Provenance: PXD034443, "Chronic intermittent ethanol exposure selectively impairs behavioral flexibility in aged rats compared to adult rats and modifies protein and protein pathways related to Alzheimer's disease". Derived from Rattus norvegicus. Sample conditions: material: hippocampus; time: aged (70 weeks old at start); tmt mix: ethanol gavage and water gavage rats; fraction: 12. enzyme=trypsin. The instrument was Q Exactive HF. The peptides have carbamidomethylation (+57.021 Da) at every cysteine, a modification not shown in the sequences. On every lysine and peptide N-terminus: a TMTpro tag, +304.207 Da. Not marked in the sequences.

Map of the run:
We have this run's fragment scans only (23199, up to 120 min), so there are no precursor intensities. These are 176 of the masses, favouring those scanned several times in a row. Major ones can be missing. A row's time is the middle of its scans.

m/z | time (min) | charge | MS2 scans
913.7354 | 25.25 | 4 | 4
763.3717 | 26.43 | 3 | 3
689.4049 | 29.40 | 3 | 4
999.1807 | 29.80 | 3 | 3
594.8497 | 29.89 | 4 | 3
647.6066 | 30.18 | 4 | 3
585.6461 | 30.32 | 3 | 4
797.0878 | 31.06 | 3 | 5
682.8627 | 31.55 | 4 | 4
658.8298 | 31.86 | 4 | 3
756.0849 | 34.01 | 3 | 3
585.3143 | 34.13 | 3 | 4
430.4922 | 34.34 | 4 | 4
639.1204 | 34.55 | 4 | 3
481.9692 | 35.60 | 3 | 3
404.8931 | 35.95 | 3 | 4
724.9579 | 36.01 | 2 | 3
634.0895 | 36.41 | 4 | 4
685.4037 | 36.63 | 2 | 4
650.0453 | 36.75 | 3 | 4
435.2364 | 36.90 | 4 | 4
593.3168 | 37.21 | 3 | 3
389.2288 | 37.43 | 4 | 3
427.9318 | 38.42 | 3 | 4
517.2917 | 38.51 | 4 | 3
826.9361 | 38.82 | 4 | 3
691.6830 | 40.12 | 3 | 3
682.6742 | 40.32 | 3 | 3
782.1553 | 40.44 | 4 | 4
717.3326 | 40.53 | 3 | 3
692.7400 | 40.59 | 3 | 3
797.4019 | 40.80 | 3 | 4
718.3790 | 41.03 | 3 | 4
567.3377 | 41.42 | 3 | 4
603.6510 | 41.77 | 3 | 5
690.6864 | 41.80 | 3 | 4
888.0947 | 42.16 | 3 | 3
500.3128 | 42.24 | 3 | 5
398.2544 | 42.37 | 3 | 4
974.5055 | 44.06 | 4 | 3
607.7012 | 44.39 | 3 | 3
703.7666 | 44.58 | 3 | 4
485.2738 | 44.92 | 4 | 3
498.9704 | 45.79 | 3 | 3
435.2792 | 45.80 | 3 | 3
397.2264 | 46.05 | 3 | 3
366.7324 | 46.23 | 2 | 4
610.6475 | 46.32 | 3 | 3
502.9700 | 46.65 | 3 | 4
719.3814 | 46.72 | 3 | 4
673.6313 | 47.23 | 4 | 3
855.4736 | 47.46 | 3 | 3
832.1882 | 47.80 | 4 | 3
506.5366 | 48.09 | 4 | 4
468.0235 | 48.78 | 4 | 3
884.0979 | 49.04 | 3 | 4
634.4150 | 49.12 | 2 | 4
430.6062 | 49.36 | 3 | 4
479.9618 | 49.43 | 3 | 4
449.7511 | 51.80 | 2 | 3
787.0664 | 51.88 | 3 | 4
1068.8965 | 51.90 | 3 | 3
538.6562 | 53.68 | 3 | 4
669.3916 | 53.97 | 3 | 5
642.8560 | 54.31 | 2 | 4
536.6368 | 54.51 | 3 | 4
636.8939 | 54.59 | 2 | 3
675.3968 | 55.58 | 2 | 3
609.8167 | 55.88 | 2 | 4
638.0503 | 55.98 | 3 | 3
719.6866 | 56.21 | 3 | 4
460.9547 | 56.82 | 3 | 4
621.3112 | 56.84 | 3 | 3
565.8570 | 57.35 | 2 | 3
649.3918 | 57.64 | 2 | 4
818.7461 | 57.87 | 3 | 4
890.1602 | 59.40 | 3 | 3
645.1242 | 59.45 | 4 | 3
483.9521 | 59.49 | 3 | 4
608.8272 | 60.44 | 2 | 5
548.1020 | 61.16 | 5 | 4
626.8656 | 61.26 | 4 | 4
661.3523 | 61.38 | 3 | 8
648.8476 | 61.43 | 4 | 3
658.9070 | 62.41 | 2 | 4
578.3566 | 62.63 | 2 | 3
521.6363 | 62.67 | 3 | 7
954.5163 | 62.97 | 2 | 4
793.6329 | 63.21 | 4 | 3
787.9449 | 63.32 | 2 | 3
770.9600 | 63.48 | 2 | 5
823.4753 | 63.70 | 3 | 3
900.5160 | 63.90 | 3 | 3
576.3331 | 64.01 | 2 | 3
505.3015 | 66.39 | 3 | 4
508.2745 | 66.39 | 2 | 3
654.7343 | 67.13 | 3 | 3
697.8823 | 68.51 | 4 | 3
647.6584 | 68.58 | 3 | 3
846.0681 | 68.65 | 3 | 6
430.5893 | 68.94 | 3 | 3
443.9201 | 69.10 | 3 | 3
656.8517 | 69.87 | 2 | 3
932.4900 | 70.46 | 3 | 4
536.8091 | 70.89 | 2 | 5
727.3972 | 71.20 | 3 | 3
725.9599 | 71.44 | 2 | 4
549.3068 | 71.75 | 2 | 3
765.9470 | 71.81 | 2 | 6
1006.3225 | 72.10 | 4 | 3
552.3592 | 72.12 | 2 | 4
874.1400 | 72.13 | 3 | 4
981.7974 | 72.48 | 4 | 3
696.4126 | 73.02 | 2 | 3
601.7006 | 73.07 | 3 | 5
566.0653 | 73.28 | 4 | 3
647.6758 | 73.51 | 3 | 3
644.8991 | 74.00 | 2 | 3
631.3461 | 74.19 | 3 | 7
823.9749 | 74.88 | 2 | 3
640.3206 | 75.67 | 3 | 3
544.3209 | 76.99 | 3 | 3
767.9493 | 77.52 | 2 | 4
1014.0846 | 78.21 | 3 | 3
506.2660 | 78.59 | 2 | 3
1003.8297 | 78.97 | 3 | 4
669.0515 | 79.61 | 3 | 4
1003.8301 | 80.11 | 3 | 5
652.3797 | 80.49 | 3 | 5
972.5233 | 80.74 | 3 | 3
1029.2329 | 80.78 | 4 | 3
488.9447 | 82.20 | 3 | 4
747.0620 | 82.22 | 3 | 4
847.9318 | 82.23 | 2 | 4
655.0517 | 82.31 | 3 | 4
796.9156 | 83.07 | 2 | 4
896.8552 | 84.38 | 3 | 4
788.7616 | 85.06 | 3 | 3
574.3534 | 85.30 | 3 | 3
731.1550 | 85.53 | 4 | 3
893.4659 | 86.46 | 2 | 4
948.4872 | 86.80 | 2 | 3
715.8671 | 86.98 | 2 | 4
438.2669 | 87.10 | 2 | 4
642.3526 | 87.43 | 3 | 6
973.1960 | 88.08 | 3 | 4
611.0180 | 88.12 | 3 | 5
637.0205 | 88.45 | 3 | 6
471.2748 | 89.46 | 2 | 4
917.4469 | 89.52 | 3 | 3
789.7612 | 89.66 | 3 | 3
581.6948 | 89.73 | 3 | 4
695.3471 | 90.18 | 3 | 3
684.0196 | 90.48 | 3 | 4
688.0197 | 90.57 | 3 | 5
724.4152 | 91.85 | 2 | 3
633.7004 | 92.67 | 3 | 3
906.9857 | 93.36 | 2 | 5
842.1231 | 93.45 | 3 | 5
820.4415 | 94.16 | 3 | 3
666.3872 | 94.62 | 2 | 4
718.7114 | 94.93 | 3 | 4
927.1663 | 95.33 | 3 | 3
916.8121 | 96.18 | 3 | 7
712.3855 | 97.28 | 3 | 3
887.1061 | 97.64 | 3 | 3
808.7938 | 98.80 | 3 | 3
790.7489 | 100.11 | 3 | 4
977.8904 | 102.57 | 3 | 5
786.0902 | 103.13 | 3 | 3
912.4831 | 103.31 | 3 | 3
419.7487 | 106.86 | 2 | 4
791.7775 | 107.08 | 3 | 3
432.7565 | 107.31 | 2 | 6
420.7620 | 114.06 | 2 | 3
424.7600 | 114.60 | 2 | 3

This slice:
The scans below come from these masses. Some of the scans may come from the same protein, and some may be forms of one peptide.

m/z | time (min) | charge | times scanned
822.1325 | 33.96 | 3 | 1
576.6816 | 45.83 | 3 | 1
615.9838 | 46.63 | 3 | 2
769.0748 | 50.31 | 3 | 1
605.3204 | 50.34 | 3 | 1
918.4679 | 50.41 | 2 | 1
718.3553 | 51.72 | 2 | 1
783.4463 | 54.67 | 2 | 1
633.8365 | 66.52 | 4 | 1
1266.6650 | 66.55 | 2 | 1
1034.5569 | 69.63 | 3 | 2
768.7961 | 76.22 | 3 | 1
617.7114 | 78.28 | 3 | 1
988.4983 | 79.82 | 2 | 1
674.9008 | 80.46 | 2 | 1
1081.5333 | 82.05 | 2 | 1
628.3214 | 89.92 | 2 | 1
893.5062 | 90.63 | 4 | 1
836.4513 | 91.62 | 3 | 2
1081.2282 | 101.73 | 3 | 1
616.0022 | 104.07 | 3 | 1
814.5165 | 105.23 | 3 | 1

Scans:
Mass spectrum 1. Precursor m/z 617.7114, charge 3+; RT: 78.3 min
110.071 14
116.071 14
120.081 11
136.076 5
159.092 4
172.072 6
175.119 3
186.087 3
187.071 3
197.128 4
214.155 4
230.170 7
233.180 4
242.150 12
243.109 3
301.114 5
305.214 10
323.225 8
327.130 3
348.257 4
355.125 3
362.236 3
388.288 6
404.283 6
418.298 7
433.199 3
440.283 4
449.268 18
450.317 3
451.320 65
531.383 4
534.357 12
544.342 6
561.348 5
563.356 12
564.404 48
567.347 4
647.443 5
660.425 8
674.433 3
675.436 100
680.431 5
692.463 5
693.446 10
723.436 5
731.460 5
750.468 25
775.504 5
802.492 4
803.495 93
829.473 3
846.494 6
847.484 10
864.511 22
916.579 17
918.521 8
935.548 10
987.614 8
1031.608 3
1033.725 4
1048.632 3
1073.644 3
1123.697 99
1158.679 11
Peaks accounted for:
675.436,b4
803.495,b5
451.320,y1
564.404,y2
750.468,y4
864.511,y5
449.268,b2
916.579,b6
242.150,int. IQ
534.357,a3
1158.679,b9
305.214,tag ion
847.484,y5-NH3
693.446,y3
935.548,y6
918.521,y6-NH3
987.614,b7
846.494,y5-H2O
172.072,int. NG
544.342,b3-H2O
775.504,a5
647.443,a4
301.114,int. NGE
214.155,int. IQ-CO
187.071,int. GE
186.087,int. AN
362.236,b1
1031.608,y7-NH3
243.109,int. ANG
1048.632,y7
Candidates, best first:
1. GSIIQLANGELK (prob. 0.99)
Source protein: Ataxin-1 (Atxn1, Q63540)

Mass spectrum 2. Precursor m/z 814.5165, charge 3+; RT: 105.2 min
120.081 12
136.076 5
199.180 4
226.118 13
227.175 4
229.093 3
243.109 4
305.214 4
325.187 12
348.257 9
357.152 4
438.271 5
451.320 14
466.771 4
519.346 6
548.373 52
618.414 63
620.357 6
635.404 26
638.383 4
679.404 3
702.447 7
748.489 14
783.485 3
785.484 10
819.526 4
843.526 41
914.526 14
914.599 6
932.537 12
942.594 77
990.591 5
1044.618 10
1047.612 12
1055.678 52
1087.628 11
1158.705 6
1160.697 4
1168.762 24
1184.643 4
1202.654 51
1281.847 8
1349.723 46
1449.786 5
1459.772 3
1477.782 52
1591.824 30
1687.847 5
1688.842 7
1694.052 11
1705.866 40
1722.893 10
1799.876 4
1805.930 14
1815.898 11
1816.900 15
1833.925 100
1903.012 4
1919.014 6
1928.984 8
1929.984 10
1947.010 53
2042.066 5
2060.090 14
Peaks accounted for:
942.594,b6
618.414,b3
548.373,y2
1055.678,b7
843.526,b5
635.404,y3
1168.762,b8
748.489,y4
451.320,y1
1047.612,y8
325.187,int. VPQ
1694.052,b14
1281.847,b9
519.346,b2
914.599,a6
438.271,int. LVPQ
990.591,y7
819.526,y5
243.109,int. GNA
305.214,tag ion
1160.697,y9
229.093,int. GGN
Candidates, best first:
1. TLVPQVLILLGGNALSPK (prob. 0.99)
Source protein: MAD2L1 binding protein (Mad2l1bp, A6JIT6)

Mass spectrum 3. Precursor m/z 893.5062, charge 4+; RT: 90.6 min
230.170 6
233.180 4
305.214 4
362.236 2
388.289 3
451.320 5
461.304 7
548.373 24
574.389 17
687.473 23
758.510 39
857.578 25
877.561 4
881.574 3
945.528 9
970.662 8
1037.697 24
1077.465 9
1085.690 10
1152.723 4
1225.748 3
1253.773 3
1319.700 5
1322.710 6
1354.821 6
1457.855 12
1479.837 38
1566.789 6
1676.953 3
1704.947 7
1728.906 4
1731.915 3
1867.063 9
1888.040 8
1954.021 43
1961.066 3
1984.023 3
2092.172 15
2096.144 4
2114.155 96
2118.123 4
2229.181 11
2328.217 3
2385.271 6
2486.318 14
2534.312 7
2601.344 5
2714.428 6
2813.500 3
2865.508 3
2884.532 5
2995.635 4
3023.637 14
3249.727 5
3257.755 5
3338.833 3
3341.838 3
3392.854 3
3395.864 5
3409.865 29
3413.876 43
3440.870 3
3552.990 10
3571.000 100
Peaks accounted for:
3571.000,p
758.510,b5
1479.837,b12
857.578,b6
548.373,y2
1037.697,y4
687.473,b4
574.389,b3
2092.172,y15
3023.637,b25
2486.318,y19
2229.181,y16
1085.690,b8
1867.063,y12
970.662,b7
461.304,b2
1704.947,b15
2534.312,b23
2385.271,y18
2714.428,y21
1354.821,y7
2601.344,y20
2884.532,y23
451.320,y1
305.214,tag ion
2995.635,a25
2118.123,b19
1152.723,y5
1225.748,b10-H2O
1253.773,y6
1676.953,a15
2813.500,y22
362.236,b1
Candidates, best first:
1. GVLIAVLDTGVDPGAPGMQVTTDGKPK with a sodium ion in place of a proton (+21.982 Da); the site is not settled (prob. 0.90)
Source protein: Tripeptidyl-peptidase 2 (Tpp2, Q64560)

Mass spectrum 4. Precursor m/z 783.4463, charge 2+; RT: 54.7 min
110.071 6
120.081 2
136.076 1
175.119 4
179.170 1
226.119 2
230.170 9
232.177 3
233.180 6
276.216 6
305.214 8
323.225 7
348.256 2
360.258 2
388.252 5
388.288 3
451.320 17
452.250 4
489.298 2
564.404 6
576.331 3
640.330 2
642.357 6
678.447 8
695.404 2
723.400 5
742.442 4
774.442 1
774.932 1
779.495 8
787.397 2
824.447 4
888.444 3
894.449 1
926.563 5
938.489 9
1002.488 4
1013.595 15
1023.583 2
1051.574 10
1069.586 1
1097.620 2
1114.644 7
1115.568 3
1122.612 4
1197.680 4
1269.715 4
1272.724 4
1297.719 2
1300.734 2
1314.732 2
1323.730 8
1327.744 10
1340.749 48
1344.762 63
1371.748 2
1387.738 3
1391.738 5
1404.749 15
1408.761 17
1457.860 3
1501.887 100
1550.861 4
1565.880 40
Peaks accounted for:
1565.880,p
451.320,y1
1013.595,y6
1051.574,b7-CH4SO
938.489,b6-CH4SO
779.495,y4
678.447,y3
305.214,tag ion
1114.644,y7
564.404,y2
926.563,y5
723.400,b4-CH4SO
1002.488,b6
452.250,b1
824.447,b5-CH4SO
576.331,b3-CH4SO
1115.568,b7
888.444,b5
787.397,b4
489.298,b2-CH4SO
640.330,b3
120.081,imm(F)
1097.620,y7-NH3
774.932,p-NH3++
774.442,p-H2O++
Candidates, best first:
1. M(ox)TSFTNLK (prob. 0.99)
Source protein: small monomeric GTPase (Rab33a, D3ZCU8)

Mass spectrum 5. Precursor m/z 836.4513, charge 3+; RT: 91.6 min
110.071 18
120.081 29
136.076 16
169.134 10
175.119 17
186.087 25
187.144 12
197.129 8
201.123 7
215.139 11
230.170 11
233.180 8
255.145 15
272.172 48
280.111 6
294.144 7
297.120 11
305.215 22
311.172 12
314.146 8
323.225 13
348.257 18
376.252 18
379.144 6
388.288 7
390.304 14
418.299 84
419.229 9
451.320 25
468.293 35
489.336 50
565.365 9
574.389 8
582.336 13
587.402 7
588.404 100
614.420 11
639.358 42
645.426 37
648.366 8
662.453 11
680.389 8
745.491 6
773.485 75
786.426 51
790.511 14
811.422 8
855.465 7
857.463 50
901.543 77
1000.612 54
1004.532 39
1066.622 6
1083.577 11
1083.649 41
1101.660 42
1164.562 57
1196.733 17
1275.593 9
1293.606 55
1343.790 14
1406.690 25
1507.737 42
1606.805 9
Peaks accounted for:
588.404,b3
901.543,b6
773.485,b5
1164.562,y10
1293.606,y11
1000.612,b7
786.426,y7
857.463,y8
489.336,b2
272.172,y2
639.358,y6
1507.737,y13
1101.660,b8
1083.649,b8-H2O
1004.532,y9
645.426,b4
468.293,y4
120.081,imm(F)
186.087,int. GQ
1406.690,y12
305.215,tag ion
348.257,a1
376.252,b1
1196.733,b9-H2O
175.119,y1
255.145,y2-NH3
1343.790,b10
582.336,y5
187.144,int. TL-CO
311.172,int. NPV
215.139,int. TL
169.134,int. PV-CO
1606.805,y14
1275.593,y11-H2O
197.129,int. PV
314.146,int. GQQ
201.123,int. VT
745.491,a5
379.144,int. CFA
Candidates, best first:
1. ALVGQQVTLECFAFGNPVPR (prob. 0.99)
Source protein: Contactin-2 (Cntn2, P22063)

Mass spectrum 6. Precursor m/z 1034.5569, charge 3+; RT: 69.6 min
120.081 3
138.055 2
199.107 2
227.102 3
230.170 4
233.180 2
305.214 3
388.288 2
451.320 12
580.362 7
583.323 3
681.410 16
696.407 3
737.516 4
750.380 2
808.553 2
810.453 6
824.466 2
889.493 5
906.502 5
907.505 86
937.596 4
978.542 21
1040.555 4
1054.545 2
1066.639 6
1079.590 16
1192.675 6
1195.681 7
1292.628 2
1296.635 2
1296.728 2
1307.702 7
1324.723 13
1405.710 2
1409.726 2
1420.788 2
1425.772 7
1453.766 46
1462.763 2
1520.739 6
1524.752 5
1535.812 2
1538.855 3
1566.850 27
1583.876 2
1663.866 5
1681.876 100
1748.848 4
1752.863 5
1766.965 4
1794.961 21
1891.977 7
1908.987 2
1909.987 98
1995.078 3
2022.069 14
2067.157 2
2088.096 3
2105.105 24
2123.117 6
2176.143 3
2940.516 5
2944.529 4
Peaks accounted for:
1681.876,b9
1909.987,b11
907.505,y5
1453.766,b7
1566.850,b8
978.542,y6
1794.961,b10
1079.590,y7
681.410,y3
1324.723,b6
451.320,y1
1425.772,a7
1195.681,b5
1891.977,b11-H2O
1307.702,y9
580.362,y2
810.453,y4
1066.639,b4
1192.675,y8
889.493,y5-H2O
1663.866,b9-H2O
737.516,b1
937.596,b3
1766.965,a10
1538.855,a8
227.102,int. PE
305.214,tag ion
1535.812,y11
199.107,int. PE-CO
1420.788,y10
808.553,b2
1296.728,a6
Candidates, best first:
1. KAEEEEEIDIDLTAPETEK (prob. 0.99)
Source protein: Purkinje cell protein 4-like 1 (Pcp4l1, A0A8I6AUS6)

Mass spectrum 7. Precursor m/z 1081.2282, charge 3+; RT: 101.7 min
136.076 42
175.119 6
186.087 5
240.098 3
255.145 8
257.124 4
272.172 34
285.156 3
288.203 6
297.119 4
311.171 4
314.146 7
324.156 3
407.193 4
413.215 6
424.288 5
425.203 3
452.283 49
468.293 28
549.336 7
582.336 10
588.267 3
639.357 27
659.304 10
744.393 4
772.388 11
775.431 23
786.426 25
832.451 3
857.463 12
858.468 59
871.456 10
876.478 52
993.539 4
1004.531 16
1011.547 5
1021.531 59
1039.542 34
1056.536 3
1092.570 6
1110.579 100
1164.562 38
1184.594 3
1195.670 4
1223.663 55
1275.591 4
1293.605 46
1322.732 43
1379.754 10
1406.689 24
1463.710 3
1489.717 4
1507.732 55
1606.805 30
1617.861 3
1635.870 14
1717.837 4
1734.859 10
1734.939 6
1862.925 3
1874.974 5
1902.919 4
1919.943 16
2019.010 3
Compared with scan 5, the neutral mass is about 734.33 Da heavier. The peaks in common include scan 5's y7, y8, y9, y10, y11, y12, y13 and y14. Shifted by that mass: scan 5's b1 to 1110.579 (b7 here), b2 to 1223.663 (b8 here), b3 to 1322.732 (b9 here), b4 to 1379.754 (b10 here), b6 to 1635.870 (b12 here).
Peaks accounted for:
1110.579,b7
1021.531,b6-H2O
858.468,b5-H2O
1507.732,y13
1223.663,b8
876.478,b5
452.283,b1
1293.605,y11
1322.732,b9
136.076,imm(Y)
1164.562,y10
272.172,y2
1039.542,b6
1606.805,y14
468.293,y4
639.357,y6
786.426,y7
1406.689,y12
775.431,b4
1919.943,y17
1004.531,y9
1635.870,b12
857.463,y8
1379.754,b10
582.336,y5
1734.859,y15
659.304,int. PPETYA
255.145,y2-NH3
314.146,int. GQQ
549.336,b2
175.119,y1
1092.570,b7-H2O
1734.939,b13
413.215,int. VGQQ
424.288,a1
186.087,int. GQ
1011.547,a6
311.171,int. NPV
1275.591,y11-H2O
1717.837,y15-NH3
257.124,int. QQ
1489.717,y13-H2O
1195.670,a8
1902.919,y17-NH3
285.156,int. VGQ
1862.925,y16
588.267,int. PPETY
1617.861,b12-H2O
324.156,int. PPE
425.203,int. PPET
2019.010,y18
Candidates, best first:
1. FPPETYALVGQQVTLECFAFGNPVPR (prob. 0.99)
Source protein: Contactin-2 (Cntn2, P22063)

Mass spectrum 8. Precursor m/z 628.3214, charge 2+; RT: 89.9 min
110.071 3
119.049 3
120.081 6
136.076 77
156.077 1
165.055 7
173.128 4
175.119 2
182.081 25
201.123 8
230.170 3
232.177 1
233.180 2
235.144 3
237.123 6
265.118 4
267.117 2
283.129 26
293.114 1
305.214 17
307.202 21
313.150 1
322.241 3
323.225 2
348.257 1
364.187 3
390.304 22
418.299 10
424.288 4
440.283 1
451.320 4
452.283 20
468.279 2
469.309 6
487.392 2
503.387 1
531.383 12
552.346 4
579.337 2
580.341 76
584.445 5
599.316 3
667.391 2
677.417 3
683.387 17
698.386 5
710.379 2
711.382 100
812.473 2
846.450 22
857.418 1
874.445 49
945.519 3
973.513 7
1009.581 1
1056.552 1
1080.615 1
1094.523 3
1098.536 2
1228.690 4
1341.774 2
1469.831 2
Peaks accounted for:
711.382,b3
136.076,imm(Y)
580.341,b2
874.445,b4
283.129,y2
182.081,y1
846.450,a4
452.283,b1
305.214,tag ion
683.387,a3
201.123,int. VT
973.513,b5
120.081,imm(F)
552.346,a2
265.118,y2-H2O
173.128,int. VT-CO
424.288,a1
945.519,a5
364.187,y3-H2O
1056.552,b6-H2O
857.418,b4-NH3
Candidates, best first:
1. FQMYVTY (prob. 0.99)
Source protein: Triple functional domain protein (Trio, F1M0Z1) (or a close relative)

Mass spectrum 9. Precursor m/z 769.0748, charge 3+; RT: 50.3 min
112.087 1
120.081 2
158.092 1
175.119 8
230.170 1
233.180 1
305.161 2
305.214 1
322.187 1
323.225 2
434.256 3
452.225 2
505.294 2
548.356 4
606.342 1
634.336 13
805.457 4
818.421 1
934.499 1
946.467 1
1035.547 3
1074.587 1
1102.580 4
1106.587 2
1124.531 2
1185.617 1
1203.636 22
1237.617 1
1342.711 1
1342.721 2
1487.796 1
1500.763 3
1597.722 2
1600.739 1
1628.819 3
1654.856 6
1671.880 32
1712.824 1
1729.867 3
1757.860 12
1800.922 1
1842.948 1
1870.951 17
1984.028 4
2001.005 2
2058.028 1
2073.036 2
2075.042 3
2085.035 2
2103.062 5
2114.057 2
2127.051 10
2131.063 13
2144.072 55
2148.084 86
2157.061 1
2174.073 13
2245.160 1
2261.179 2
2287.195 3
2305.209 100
Peaks accounted for:
2305.209,p
1671.880,y14
1203.636,y10
1870.951,b14
634.336,b3
1757.860,b13
175.119,y1
1654.856,y14-NH3
1102.580,b7
548.356,y4
1984.028,b15
805.457,y6
1628.819,b12
1500.763,b11
1729.867,a13
434.256,b1
1035.547,y8
120.081,imm(F)
305.161,y2-NH3
505.294,b2
1106.587,y9
2114.057,b16-NH3
606.342,a3
1185.617,y10-H2O
934.499,y7
1800.922,y15
1842.948,a14
1342.711,y11-NH3
305.214,tag ion
1074.587,a7
322.187,y2
112.087,imm(R-NH3)
158.092,y1-NH3
1487.796,y12
818.421,b5
Candidates, best first:
1. EAEPSQRPATEQELLFR (prob. 0.99)
Source protein: Histone deacetylase 4 (Hdac4, Q99P99)

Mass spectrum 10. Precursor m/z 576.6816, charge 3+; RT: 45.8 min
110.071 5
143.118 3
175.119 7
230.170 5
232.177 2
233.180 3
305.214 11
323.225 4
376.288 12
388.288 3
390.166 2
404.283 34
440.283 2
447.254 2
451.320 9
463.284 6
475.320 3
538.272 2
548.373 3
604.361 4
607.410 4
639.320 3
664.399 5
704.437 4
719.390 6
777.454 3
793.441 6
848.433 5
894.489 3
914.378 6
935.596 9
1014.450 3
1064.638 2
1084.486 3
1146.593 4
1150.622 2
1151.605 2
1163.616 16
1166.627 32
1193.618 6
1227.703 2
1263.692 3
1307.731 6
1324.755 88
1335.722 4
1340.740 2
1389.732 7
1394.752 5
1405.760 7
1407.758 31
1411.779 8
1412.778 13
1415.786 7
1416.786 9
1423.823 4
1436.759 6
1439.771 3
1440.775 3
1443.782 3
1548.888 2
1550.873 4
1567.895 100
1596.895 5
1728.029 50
Peaks accounted for:
1324.755,y8
1728.029,p
404.283,b1
376.288,a1
305.214,tag ion
935.596,y5
175.119,y1
1307.731,y8-NH3
793.441,b4
664.399,b3
704.437,y3-NH3
894.489,b5
390.166,int. PYE
1064.638,y6
1227.703,y7
Candidates, best first:
1. VPYETLNKR (prob. 0.99)
Source protein: E3 ubiquitin-protein transferase MAEA (Maea, Q5RKJ1)

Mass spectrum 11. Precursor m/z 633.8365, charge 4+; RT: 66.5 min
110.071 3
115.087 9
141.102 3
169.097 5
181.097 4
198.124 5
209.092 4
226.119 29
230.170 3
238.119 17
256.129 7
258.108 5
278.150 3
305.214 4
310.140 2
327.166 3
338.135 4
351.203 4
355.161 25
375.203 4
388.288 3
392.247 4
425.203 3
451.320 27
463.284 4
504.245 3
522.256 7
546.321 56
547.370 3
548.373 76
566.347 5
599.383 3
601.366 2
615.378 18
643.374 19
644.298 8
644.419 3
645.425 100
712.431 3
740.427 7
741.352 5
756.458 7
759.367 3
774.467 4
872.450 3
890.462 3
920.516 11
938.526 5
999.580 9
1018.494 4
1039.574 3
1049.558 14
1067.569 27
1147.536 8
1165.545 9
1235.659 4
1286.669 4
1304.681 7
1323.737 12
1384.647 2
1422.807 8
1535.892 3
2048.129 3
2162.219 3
Peaks accounted for:
645.425,y3
548.373,y2
546.321,b3-H3PO4
226.119,int. PQ
1067.569,b8-H3PO4
451.320,y1
355.161,int. PQE
643.374,b4-H3PO4
238.119,int. PAS-H2O
999.580,y6
1165.545,b8
1147.536,b8-H2O
644.298,b3
756.458,y4-H2O
256.129,int. PAS
522.256,int. PPPTE
740.427,b5-H3PO4
198.124,int. PQ-CO
169.097,int. PA
938.526,b7-H3PO4
741.352,b4
258.108,int. QE
392.247,b1
774.467,y4
305.214,tag ion
463.284,b2
1235.659,b10-H3PO4
1018.494,b7-H2O
425.203,int. PPTE
141.102,int. PA-CO
Candidates, best first:
1. SAT(ph)PPPTEPASLPQEPPK (prob. 0.99)
Source protein: G3BP stress granule assembly factor 2 (G3bp2, A0ABK0L449)

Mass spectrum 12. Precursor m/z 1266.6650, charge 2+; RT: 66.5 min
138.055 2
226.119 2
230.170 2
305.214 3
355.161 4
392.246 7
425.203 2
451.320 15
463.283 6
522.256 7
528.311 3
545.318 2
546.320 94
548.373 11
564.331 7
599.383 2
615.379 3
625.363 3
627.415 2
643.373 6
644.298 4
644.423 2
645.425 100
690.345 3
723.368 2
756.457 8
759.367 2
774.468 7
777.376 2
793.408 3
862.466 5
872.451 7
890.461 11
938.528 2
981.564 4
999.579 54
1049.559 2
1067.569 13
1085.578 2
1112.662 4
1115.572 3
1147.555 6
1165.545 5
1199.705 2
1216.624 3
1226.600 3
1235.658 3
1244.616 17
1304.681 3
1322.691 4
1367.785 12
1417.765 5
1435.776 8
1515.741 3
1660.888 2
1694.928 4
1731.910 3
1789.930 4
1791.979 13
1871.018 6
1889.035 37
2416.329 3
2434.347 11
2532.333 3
Same neutral mass as scan 11, at another charge and at about the same time. Recurring here: scan 11's b2, b3, b8, y1, y2, y3, y4 and y6.
Peaks accounted for:
645.425,y3
546.320,b3-H3PO4
999.579,y6
1889.035,y15
451.320,y1
1067.569,b8-H3PO4
1791.979,y14
1367.785,y10
548.373,y2
1435.776,b12-H3PO4
756.457,y4-H2O
392.246,b1
522.256,int. PPPTE
774.468,y4
463.283,b2
643.373,b4-H3PO4
1871.018,y15-H2O
1165.545,b8
355.161,int. PQE
1112.662,y7
644.298,b3
1694.928,y13
1789.930,b15-H3PO4
981.564,y6-H2O
1322.691,b11-H3PO4
1235.658,b10-H3PO4
305.214,tag ion
2532.333,p
1515.741,b12-H2O
1199.705,y8
627.415,y3-H2O
938.528,b7-H3PO4
226.119,int. PQ
425.203,int. PPTE
1660.888,b14-H3PO4
Candidates, best first:
1. SAT(ph)PPPTEPASLPQEPPK (prob. 0.99)
Source protein: G3BP stress granule assembly factor 2 (G3bp2, A0ABK0L449)

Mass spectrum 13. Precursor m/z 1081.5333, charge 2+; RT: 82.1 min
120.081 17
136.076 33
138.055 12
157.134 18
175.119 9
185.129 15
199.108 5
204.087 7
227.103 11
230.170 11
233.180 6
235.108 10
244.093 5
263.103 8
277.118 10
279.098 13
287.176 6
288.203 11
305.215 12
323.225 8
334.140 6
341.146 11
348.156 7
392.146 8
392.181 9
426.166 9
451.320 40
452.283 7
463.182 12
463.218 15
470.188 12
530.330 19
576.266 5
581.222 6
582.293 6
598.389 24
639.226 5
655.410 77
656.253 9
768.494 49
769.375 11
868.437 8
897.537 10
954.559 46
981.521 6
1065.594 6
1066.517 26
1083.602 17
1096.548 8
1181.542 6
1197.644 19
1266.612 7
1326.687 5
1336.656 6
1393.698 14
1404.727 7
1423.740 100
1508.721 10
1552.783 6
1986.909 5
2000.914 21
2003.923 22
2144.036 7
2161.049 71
Peaks accounted for:
136.076,imm(Y)
1066.517,y9
530.330,y4
120.081,imm(F)
1393.698,y12
305.215,tag ion
769.375,b4
288.203,y2
1508.721,y13
175.119,y1
868.437,b5
1096.548,b7
452.283,b1
981.521,b6
1181.542,y10
Candidates, best first:
1. FSDDVIDNGSYDIEIR (prob. 0.99)
Source protein: Prickle-like protein 1 (Prickle1, Q71QF9)

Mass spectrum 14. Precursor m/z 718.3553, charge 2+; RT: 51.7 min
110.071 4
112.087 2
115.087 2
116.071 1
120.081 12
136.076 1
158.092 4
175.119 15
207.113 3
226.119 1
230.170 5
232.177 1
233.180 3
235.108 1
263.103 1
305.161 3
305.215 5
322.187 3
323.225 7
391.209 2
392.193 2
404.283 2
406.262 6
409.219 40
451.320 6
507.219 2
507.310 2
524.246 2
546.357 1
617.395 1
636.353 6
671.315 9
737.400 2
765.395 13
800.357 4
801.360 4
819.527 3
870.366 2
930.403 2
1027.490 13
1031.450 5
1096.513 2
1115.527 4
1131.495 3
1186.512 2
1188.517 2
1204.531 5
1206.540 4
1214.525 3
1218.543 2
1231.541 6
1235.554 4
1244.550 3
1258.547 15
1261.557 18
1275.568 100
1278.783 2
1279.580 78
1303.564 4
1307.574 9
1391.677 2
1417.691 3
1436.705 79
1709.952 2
Peaks accounted for:
409.219,y3
175.119,y1
1027.490,b6
765.395,b4
120.081,imm(F)
671.315,y5
636.353,b3
406.262,b1
305.215,tag ion
800.357,y6
158.092,y1-NH3
305.161,y2-NH3
322.187,y2
507.219,y4-NH3
1096.513,b7-H2O
524.246,y4
392.193,y3-NH3
737.400,a4
507.310,b2
112.087,imm(R-NH3)
391.209,y3-H2O
Candidates, best first:
1. TTEEFDSFR (prob. 0.99)
Source protein: Guided entry of tail-anchored proteins factor CAMLG (Camlg, Q6DGG9)

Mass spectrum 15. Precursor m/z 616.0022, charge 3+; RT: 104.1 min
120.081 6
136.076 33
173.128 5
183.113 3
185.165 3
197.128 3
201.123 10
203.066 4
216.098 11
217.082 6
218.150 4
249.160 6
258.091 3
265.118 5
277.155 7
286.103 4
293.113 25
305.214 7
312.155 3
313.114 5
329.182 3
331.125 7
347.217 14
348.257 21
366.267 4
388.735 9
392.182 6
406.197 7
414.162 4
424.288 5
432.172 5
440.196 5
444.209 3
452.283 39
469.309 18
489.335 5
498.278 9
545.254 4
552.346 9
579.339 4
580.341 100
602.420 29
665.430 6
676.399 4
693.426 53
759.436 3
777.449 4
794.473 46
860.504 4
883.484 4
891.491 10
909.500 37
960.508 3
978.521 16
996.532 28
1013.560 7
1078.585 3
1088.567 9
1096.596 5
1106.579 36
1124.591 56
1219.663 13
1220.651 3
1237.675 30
Peaks accounted for: none made
Candidates, best first: not identified

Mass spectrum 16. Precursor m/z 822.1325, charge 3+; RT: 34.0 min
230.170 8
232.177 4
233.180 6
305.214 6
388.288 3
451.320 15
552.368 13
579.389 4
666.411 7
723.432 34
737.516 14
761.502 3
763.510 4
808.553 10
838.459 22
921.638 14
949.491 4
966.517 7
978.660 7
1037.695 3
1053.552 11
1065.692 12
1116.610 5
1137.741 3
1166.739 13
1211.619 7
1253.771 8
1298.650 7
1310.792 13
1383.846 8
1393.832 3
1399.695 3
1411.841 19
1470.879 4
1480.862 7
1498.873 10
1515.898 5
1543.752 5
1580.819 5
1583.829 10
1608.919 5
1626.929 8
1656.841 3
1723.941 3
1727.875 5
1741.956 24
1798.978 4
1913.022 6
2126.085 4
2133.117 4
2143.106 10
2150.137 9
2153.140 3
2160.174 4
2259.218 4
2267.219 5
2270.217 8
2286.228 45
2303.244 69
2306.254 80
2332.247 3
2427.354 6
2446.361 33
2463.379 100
Peaks accounted for:
723.432,y4
1741.956,b12
838.459,y5
1411.841,b9
451.320,y1
737.516,b1
921.638,b3
552.368,y2
1166.739,b6
1310.792,b8
1065.692,b5
1053.552,y7
808.553,b2
1498.873,b10
1253.771,b7
1626.929,b11
1383.846,a9
978.660,b4
966.517,y6
666.411,y3
1480.862,b10-H2O
1298.650,y10
1211.619,y9
1913.022,b14
305.214,tag ion
1543.752,y13
1727.875,y15
1608.919,b11-H2O
1470.879,a10
1798.978,b13
949.491,y6-NH3
1393.832,b9-H2O
1399.695,y11
1723.941,b12-H2O
1656.841,y14
1037.695,a5
Candidates, best first:
1. KALGSTSGTSQDGNTK (prob. 0.99)
Source protein: Triple functional domain protein (Trio, F1M0Z1)

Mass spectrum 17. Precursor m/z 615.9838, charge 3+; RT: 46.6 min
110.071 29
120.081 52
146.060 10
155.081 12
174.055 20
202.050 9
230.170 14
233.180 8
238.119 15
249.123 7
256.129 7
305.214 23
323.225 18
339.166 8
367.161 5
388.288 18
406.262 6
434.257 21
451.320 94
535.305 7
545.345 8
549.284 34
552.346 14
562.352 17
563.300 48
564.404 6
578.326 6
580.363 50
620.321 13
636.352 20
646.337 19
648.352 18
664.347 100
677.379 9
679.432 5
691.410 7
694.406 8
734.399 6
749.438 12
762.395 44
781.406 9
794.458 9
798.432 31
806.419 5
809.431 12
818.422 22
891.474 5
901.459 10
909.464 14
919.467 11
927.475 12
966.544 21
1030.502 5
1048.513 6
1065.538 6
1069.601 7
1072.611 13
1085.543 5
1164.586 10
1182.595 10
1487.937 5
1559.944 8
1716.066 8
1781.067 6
Peaks accounted for:
664.347,b3
451.320,y1
580.363,y2
563.300,b2
798.432,y3
305.214,tag ion
818.422,b5
434.257,b1
636.352,a3
646.337,b3-H2O
562.352,y2-H2O
238.119,int. TPG-H2O
909.464,y4-H2O
927.475,y4
155.081,int. PG
919.467,b6
1164.586,y7-H2O
1182.595,y7
901.459,b6-H2O
781.406,y3-NH3
256.129,int. TPG
535.305,a2
1048.513,b7
406.262,a1
1085.543,y6
891.474,a6
1030.502,b7-H2O
Candidates, best first:
1. EETPGTEW(diox)EK (prob. 0.90)
Source protein: Clathrin light chain B (Cltb, P08082)

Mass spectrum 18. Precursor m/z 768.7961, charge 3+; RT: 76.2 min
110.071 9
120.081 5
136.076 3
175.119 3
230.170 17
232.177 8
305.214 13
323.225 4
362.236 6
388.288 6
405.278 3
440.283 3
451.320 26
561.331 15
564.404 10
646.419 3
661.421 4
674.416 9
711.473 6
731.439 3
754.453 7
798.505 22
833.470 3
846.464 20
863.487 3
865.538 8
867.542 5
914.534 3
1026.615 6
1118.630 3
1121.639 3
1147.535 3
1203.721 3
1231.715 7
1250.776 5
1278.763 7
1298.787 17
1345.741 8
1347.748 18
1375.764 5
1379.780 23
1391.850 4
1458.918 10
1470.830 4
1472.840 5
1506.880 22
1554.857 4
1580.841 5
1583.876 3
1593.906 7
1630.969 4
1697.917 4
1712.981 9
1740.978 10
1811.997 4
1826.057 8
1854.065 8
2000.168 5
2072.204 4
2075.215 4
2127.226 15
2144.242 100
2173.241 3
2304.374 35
Peaks accounted for:
2304.374,p
451.320,y1
798.505,y4
1506.880,b9
846.464,b6
561.331,b3
305.214,tag ion
564.404,y2
1458.918,y7
1740.978,b11
674.416,b4
1712.981,a11
1826.057,a12
1854.065,b12
1278.763,b7
1593.906,b10
1026.615,y6
711.473,y3
362.236,b1
1250.776,a7
120.081,imm(F)
661.421,int. DKL
1391.850,b8
1630.969,y9
731.439,b5
405.278,a2
646.419,a4
Candidates, best first:
1. GAQLGDKLDSFIK (prob. 0.99)
Source protein: Guided entry of tail-anchored proteins factor CAMLG (Camlg, Q6DGG9)

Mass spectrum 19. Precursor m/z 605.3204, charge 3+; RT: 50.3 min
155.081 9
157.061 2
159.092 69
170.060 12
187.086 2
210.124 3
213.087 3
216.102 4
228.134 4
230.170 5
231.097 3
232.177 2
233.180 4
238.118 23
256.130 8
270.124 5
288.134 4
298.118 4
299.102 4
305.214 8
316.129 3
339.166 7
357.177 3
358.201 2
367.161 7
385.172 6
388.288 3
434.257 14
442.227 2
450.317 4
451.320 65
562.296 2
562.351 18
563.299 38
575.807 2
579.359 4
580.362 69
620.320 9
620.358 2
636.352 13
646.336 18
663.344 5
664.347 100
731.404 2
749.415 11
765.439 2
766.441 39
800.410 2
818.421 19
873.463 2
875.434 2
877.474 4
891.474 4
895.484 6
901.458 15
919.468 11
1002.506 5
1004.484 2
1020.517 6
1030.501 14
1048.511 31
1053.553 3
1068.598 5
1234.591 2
Compared with scan 17, this peptide measures about 31.99 Da lighter. The peaks in common include scan 17's b1, b2, b3, b5, b6, b7, y1 and y2. Moved by the same mass: that scan's y3 to 766.441, y4 to 895.484, y6 to 1053.553.
Peaks accounted for:
664.347,b3
580.362,y2
159.092,imm(W)
451.320,y1
766.441,y3
563.299,b2
1048.511,b7
238.118,int. TPG-H2O
818.421,b5
646.336,b3-H2O
562.351,y2-H2O
901.458,b6-H2O
434.257,b1
1030.501,b7-H2O
636.352,a3
749.415,y3-NH3
919.468,b6
155.081,int. PG
305.214,tag ion
256.130,int. TPG
385.172,int. ETPG
1020.517,a7
895.484,y4
877.474,y4-H2O
891.474,a6
288.134,int. EW-CO
298.118,int. EW-H2O
316.129,int. EW
231.097,int. ET
1053.553,y6
357.177,int. TPGT
213.087,int. ET-H2O
575.807,y7++
1234.591,b8
800.410,b5-H2O
Candidates, best first:
1. EETPGTEWEK (prob. 0.99)
Source protein: Clathrin light chain B (Cltb, P08082)

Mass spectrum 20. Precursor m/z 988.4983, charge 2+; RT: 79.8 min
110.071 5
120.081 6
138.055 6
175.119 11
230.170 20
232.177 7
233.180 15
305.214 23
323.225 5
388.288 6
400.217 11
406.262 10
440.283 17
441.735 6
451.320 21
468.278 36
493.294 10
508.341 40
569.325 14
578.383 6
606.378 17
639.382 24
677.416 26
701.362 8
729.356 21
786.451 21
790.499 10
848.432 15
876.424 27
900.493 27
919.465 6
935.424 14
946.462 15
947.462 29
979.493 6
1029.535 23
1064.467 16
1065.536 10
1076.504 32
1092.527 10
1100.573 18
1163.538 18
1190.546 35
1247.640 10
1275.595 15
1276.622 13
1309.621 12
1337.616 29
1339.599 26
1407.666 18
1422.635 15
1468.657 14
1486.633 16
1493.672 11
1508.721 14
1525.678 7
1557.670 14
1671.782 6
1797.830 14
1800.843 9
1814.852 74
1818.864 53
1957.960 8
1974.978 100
Peaks accounted for:
508.341,y2
468.278,b1
1190.546,b7
1076.504,b6
947.462,b5
1337.616,b8
900.493,y5
876.424,b4
639.382,y3
1029.535,y6
305.214,tag ion
786.451,y4
729.356,b3
451.320,y1
1407.666,y9
1100.573,y7
440.283,a1
848.432,a4
1508.721,y10
569.325,b2
1468.657,b9
1309.621,a8
1247.640,y8
701.362,a3
1525.678,b10
979.493,p-H2O++
120.081,imm(F)
919.465,a5
Candidates, best first:
1. YTCFAENFMGK (prob. 0.99)
Source protein: Contactin-2 (Cntn2, P22063)

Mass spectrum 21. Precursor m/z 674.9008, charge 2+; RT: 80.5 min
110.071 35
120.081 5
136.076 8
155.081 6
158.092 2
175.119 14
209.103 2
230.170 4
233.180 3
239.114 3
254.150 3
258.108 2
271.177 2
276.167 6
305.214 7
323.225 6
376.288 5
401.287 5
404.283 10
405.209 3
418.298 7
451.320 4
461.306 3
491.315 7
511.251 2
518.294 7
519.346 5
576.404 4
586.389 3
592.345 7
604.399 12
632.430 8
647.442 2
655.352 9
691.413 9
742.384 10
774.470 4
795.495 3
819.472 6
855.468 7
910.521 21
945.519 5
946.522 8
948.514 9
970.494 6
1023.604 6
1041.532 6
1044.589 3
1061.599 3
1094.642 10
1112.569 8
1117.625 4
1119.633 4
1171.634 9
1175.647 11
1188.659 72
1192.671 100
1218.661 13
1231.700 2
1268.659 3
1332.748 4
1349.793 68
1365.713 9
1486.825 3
Peaks accounted for:
175.119,y1
404.283,b1
691.413,b4
948.514,b6
592.345,b3
305.214,tag ion
819.472,b5
376.288,a1
401.287,y3
945.519,y8
1061.599,b7
461.306,b2
158.092,y1-NH3
271.177,y2-NH3
Candidates, best first:
1. VGMVQELLR (prob. 0.90)
Source protein: Leucine rich repeat containing 75A (Lrrc75a, A0ABK0MAP6)
Probably mixed in: LTLYDIAHTPGVAADLSHIETR/4 at m/z 675.12, with y2 276.167, y3 405.209, y4 518.294, b2 519.346, b3 632.430, y5 655.352, y6 742.384, b4 795.495, y7 855.468, b5 910.521, y8 970.494, b6 1023.604, y9 1041.532, b7 1094.642, y10 1112.569, b8 1231.700, y12 1268.659, b9 1332.748, y13 1365.713, b11 1486.825

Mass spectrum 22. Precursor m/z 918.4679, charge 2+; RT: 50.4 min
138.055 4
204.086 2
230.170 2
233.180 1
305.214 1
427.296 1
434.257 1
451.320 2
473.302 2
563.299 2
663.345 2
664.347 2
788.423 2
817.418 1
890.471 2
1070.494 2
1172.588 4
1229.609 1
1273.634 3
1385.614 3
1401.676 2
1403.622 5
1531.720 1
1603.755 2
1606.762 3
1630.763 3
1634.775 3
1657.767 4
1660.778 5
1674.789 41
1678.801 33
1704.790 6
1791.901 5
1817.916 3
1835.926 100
Peaks accounted for:
1835.926,p
1172.588,y7
1273.634,y8
1385.614,b9
1070.494,b7
664.347,b3
563.299,b2
451.320,y1
434.257,b1
305.214,tag ion
Candidates, best first:
1. EETPGTEWEK with a sodium ion in place of a proton (+21.982 Da); the site is not settled (prob. 0.40)
Source protein: Clathrin light chain B (Cltb, P08082), if the peptide is right

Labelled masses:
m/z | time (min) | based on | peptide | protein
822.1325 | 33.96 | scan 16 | KALGSTSGTSQDGNTK | Trio
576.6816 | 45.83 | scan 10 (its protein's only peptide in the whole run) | VPYETLNKR | Maea (rests on one peptide)
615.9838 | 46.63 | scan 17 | EETPGTEW(diox)EK | Cltb
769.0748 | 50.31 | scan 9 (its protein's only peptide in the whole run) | EAEPSQRPATEQELLFR | Hdac4 (rests on one peptide)
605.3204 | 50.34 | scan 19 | EETPGTEWEK | Cltb
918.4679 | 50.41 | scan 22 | EETPGTEWEK + a sodium ion in place of a proton (+21.982 Da) (site open) (only a guess) | Cltb, if the peptide is right
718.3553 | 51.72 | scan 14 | TTEEFDSFR | Camlg
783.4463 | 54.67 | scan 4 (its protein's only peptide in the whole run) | M(ox)TSFTNLK | Rab33a (rests on one peptide)
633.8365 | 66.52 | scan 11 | SAT(ph)PPPTEPASLPQEPPK | G3bp2
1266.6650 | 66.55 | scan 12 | SAT(ph)PPPTEPASLPQEPPK | G3bp2
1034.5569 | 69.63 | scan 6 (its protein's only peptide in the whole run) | KAEEEEEIDIDLTAPETEK | Pcp4l1 (rests on one peptide)
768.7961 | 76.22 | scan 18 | GAQLGDKLDSFIK | Camlg
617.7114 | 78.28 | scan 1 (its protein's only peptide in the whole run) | GSIIQLANGELK | Atxn1 (rests on one peptide)
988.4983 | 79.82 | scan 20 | YTCFAENFMGK | Cntn2
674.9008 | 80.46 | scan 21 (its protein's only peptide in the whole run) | VGMVQELLR | Lrrc75a (rests on one peptide)
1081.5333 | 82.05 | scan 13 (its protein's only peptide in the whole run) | FSDDVIDNGSYDIEIR | Prickle1 (rests on one peptide)
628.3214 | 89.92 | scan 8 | FQMYVTY | Trio (or a close relative)
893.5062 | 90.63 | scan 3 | GVLIAVLDTGVDPGAPGMQVTTDGKPK, carrying a sodium ion in place of a proton (+21.982 Da) at an undetermined site | Tpp2
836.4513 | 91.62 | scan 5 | ALVGQQVTLECFAFGNPVPR | Cntn2
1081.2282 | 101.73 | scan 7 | FPPETYALVGQQVTLECFAFGNPVPR | Cntn2
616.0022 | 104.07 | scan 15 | no label | -
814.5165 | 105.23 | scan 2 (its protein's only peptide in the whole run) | TLVPQVLILLGGNALSPK | Mad2l1bp (rests on one peptide)

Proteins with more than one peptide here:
- Scans 5, 7 and 20: 3 peptides of Contactin-2 (Cntn2, P22063). These scans cover residues 247-272 and 488-498 of its 1040 residues.
- Scans 8 and 16: 2 peptides of Triple functional domain protein (Trio, F1M0Z1). These scans cover residues 1380-1386 and 2424-2439 of its 3100 residues. 1 of the peptides could also come from a close relative.
- Scans 14 and 18: 2 peptides of Guided entry of tail-anchored proteins factor CAMLG (Camlg, Q6DGG9). These scans cover residues 106-118 and 180-188 of its 295 residues.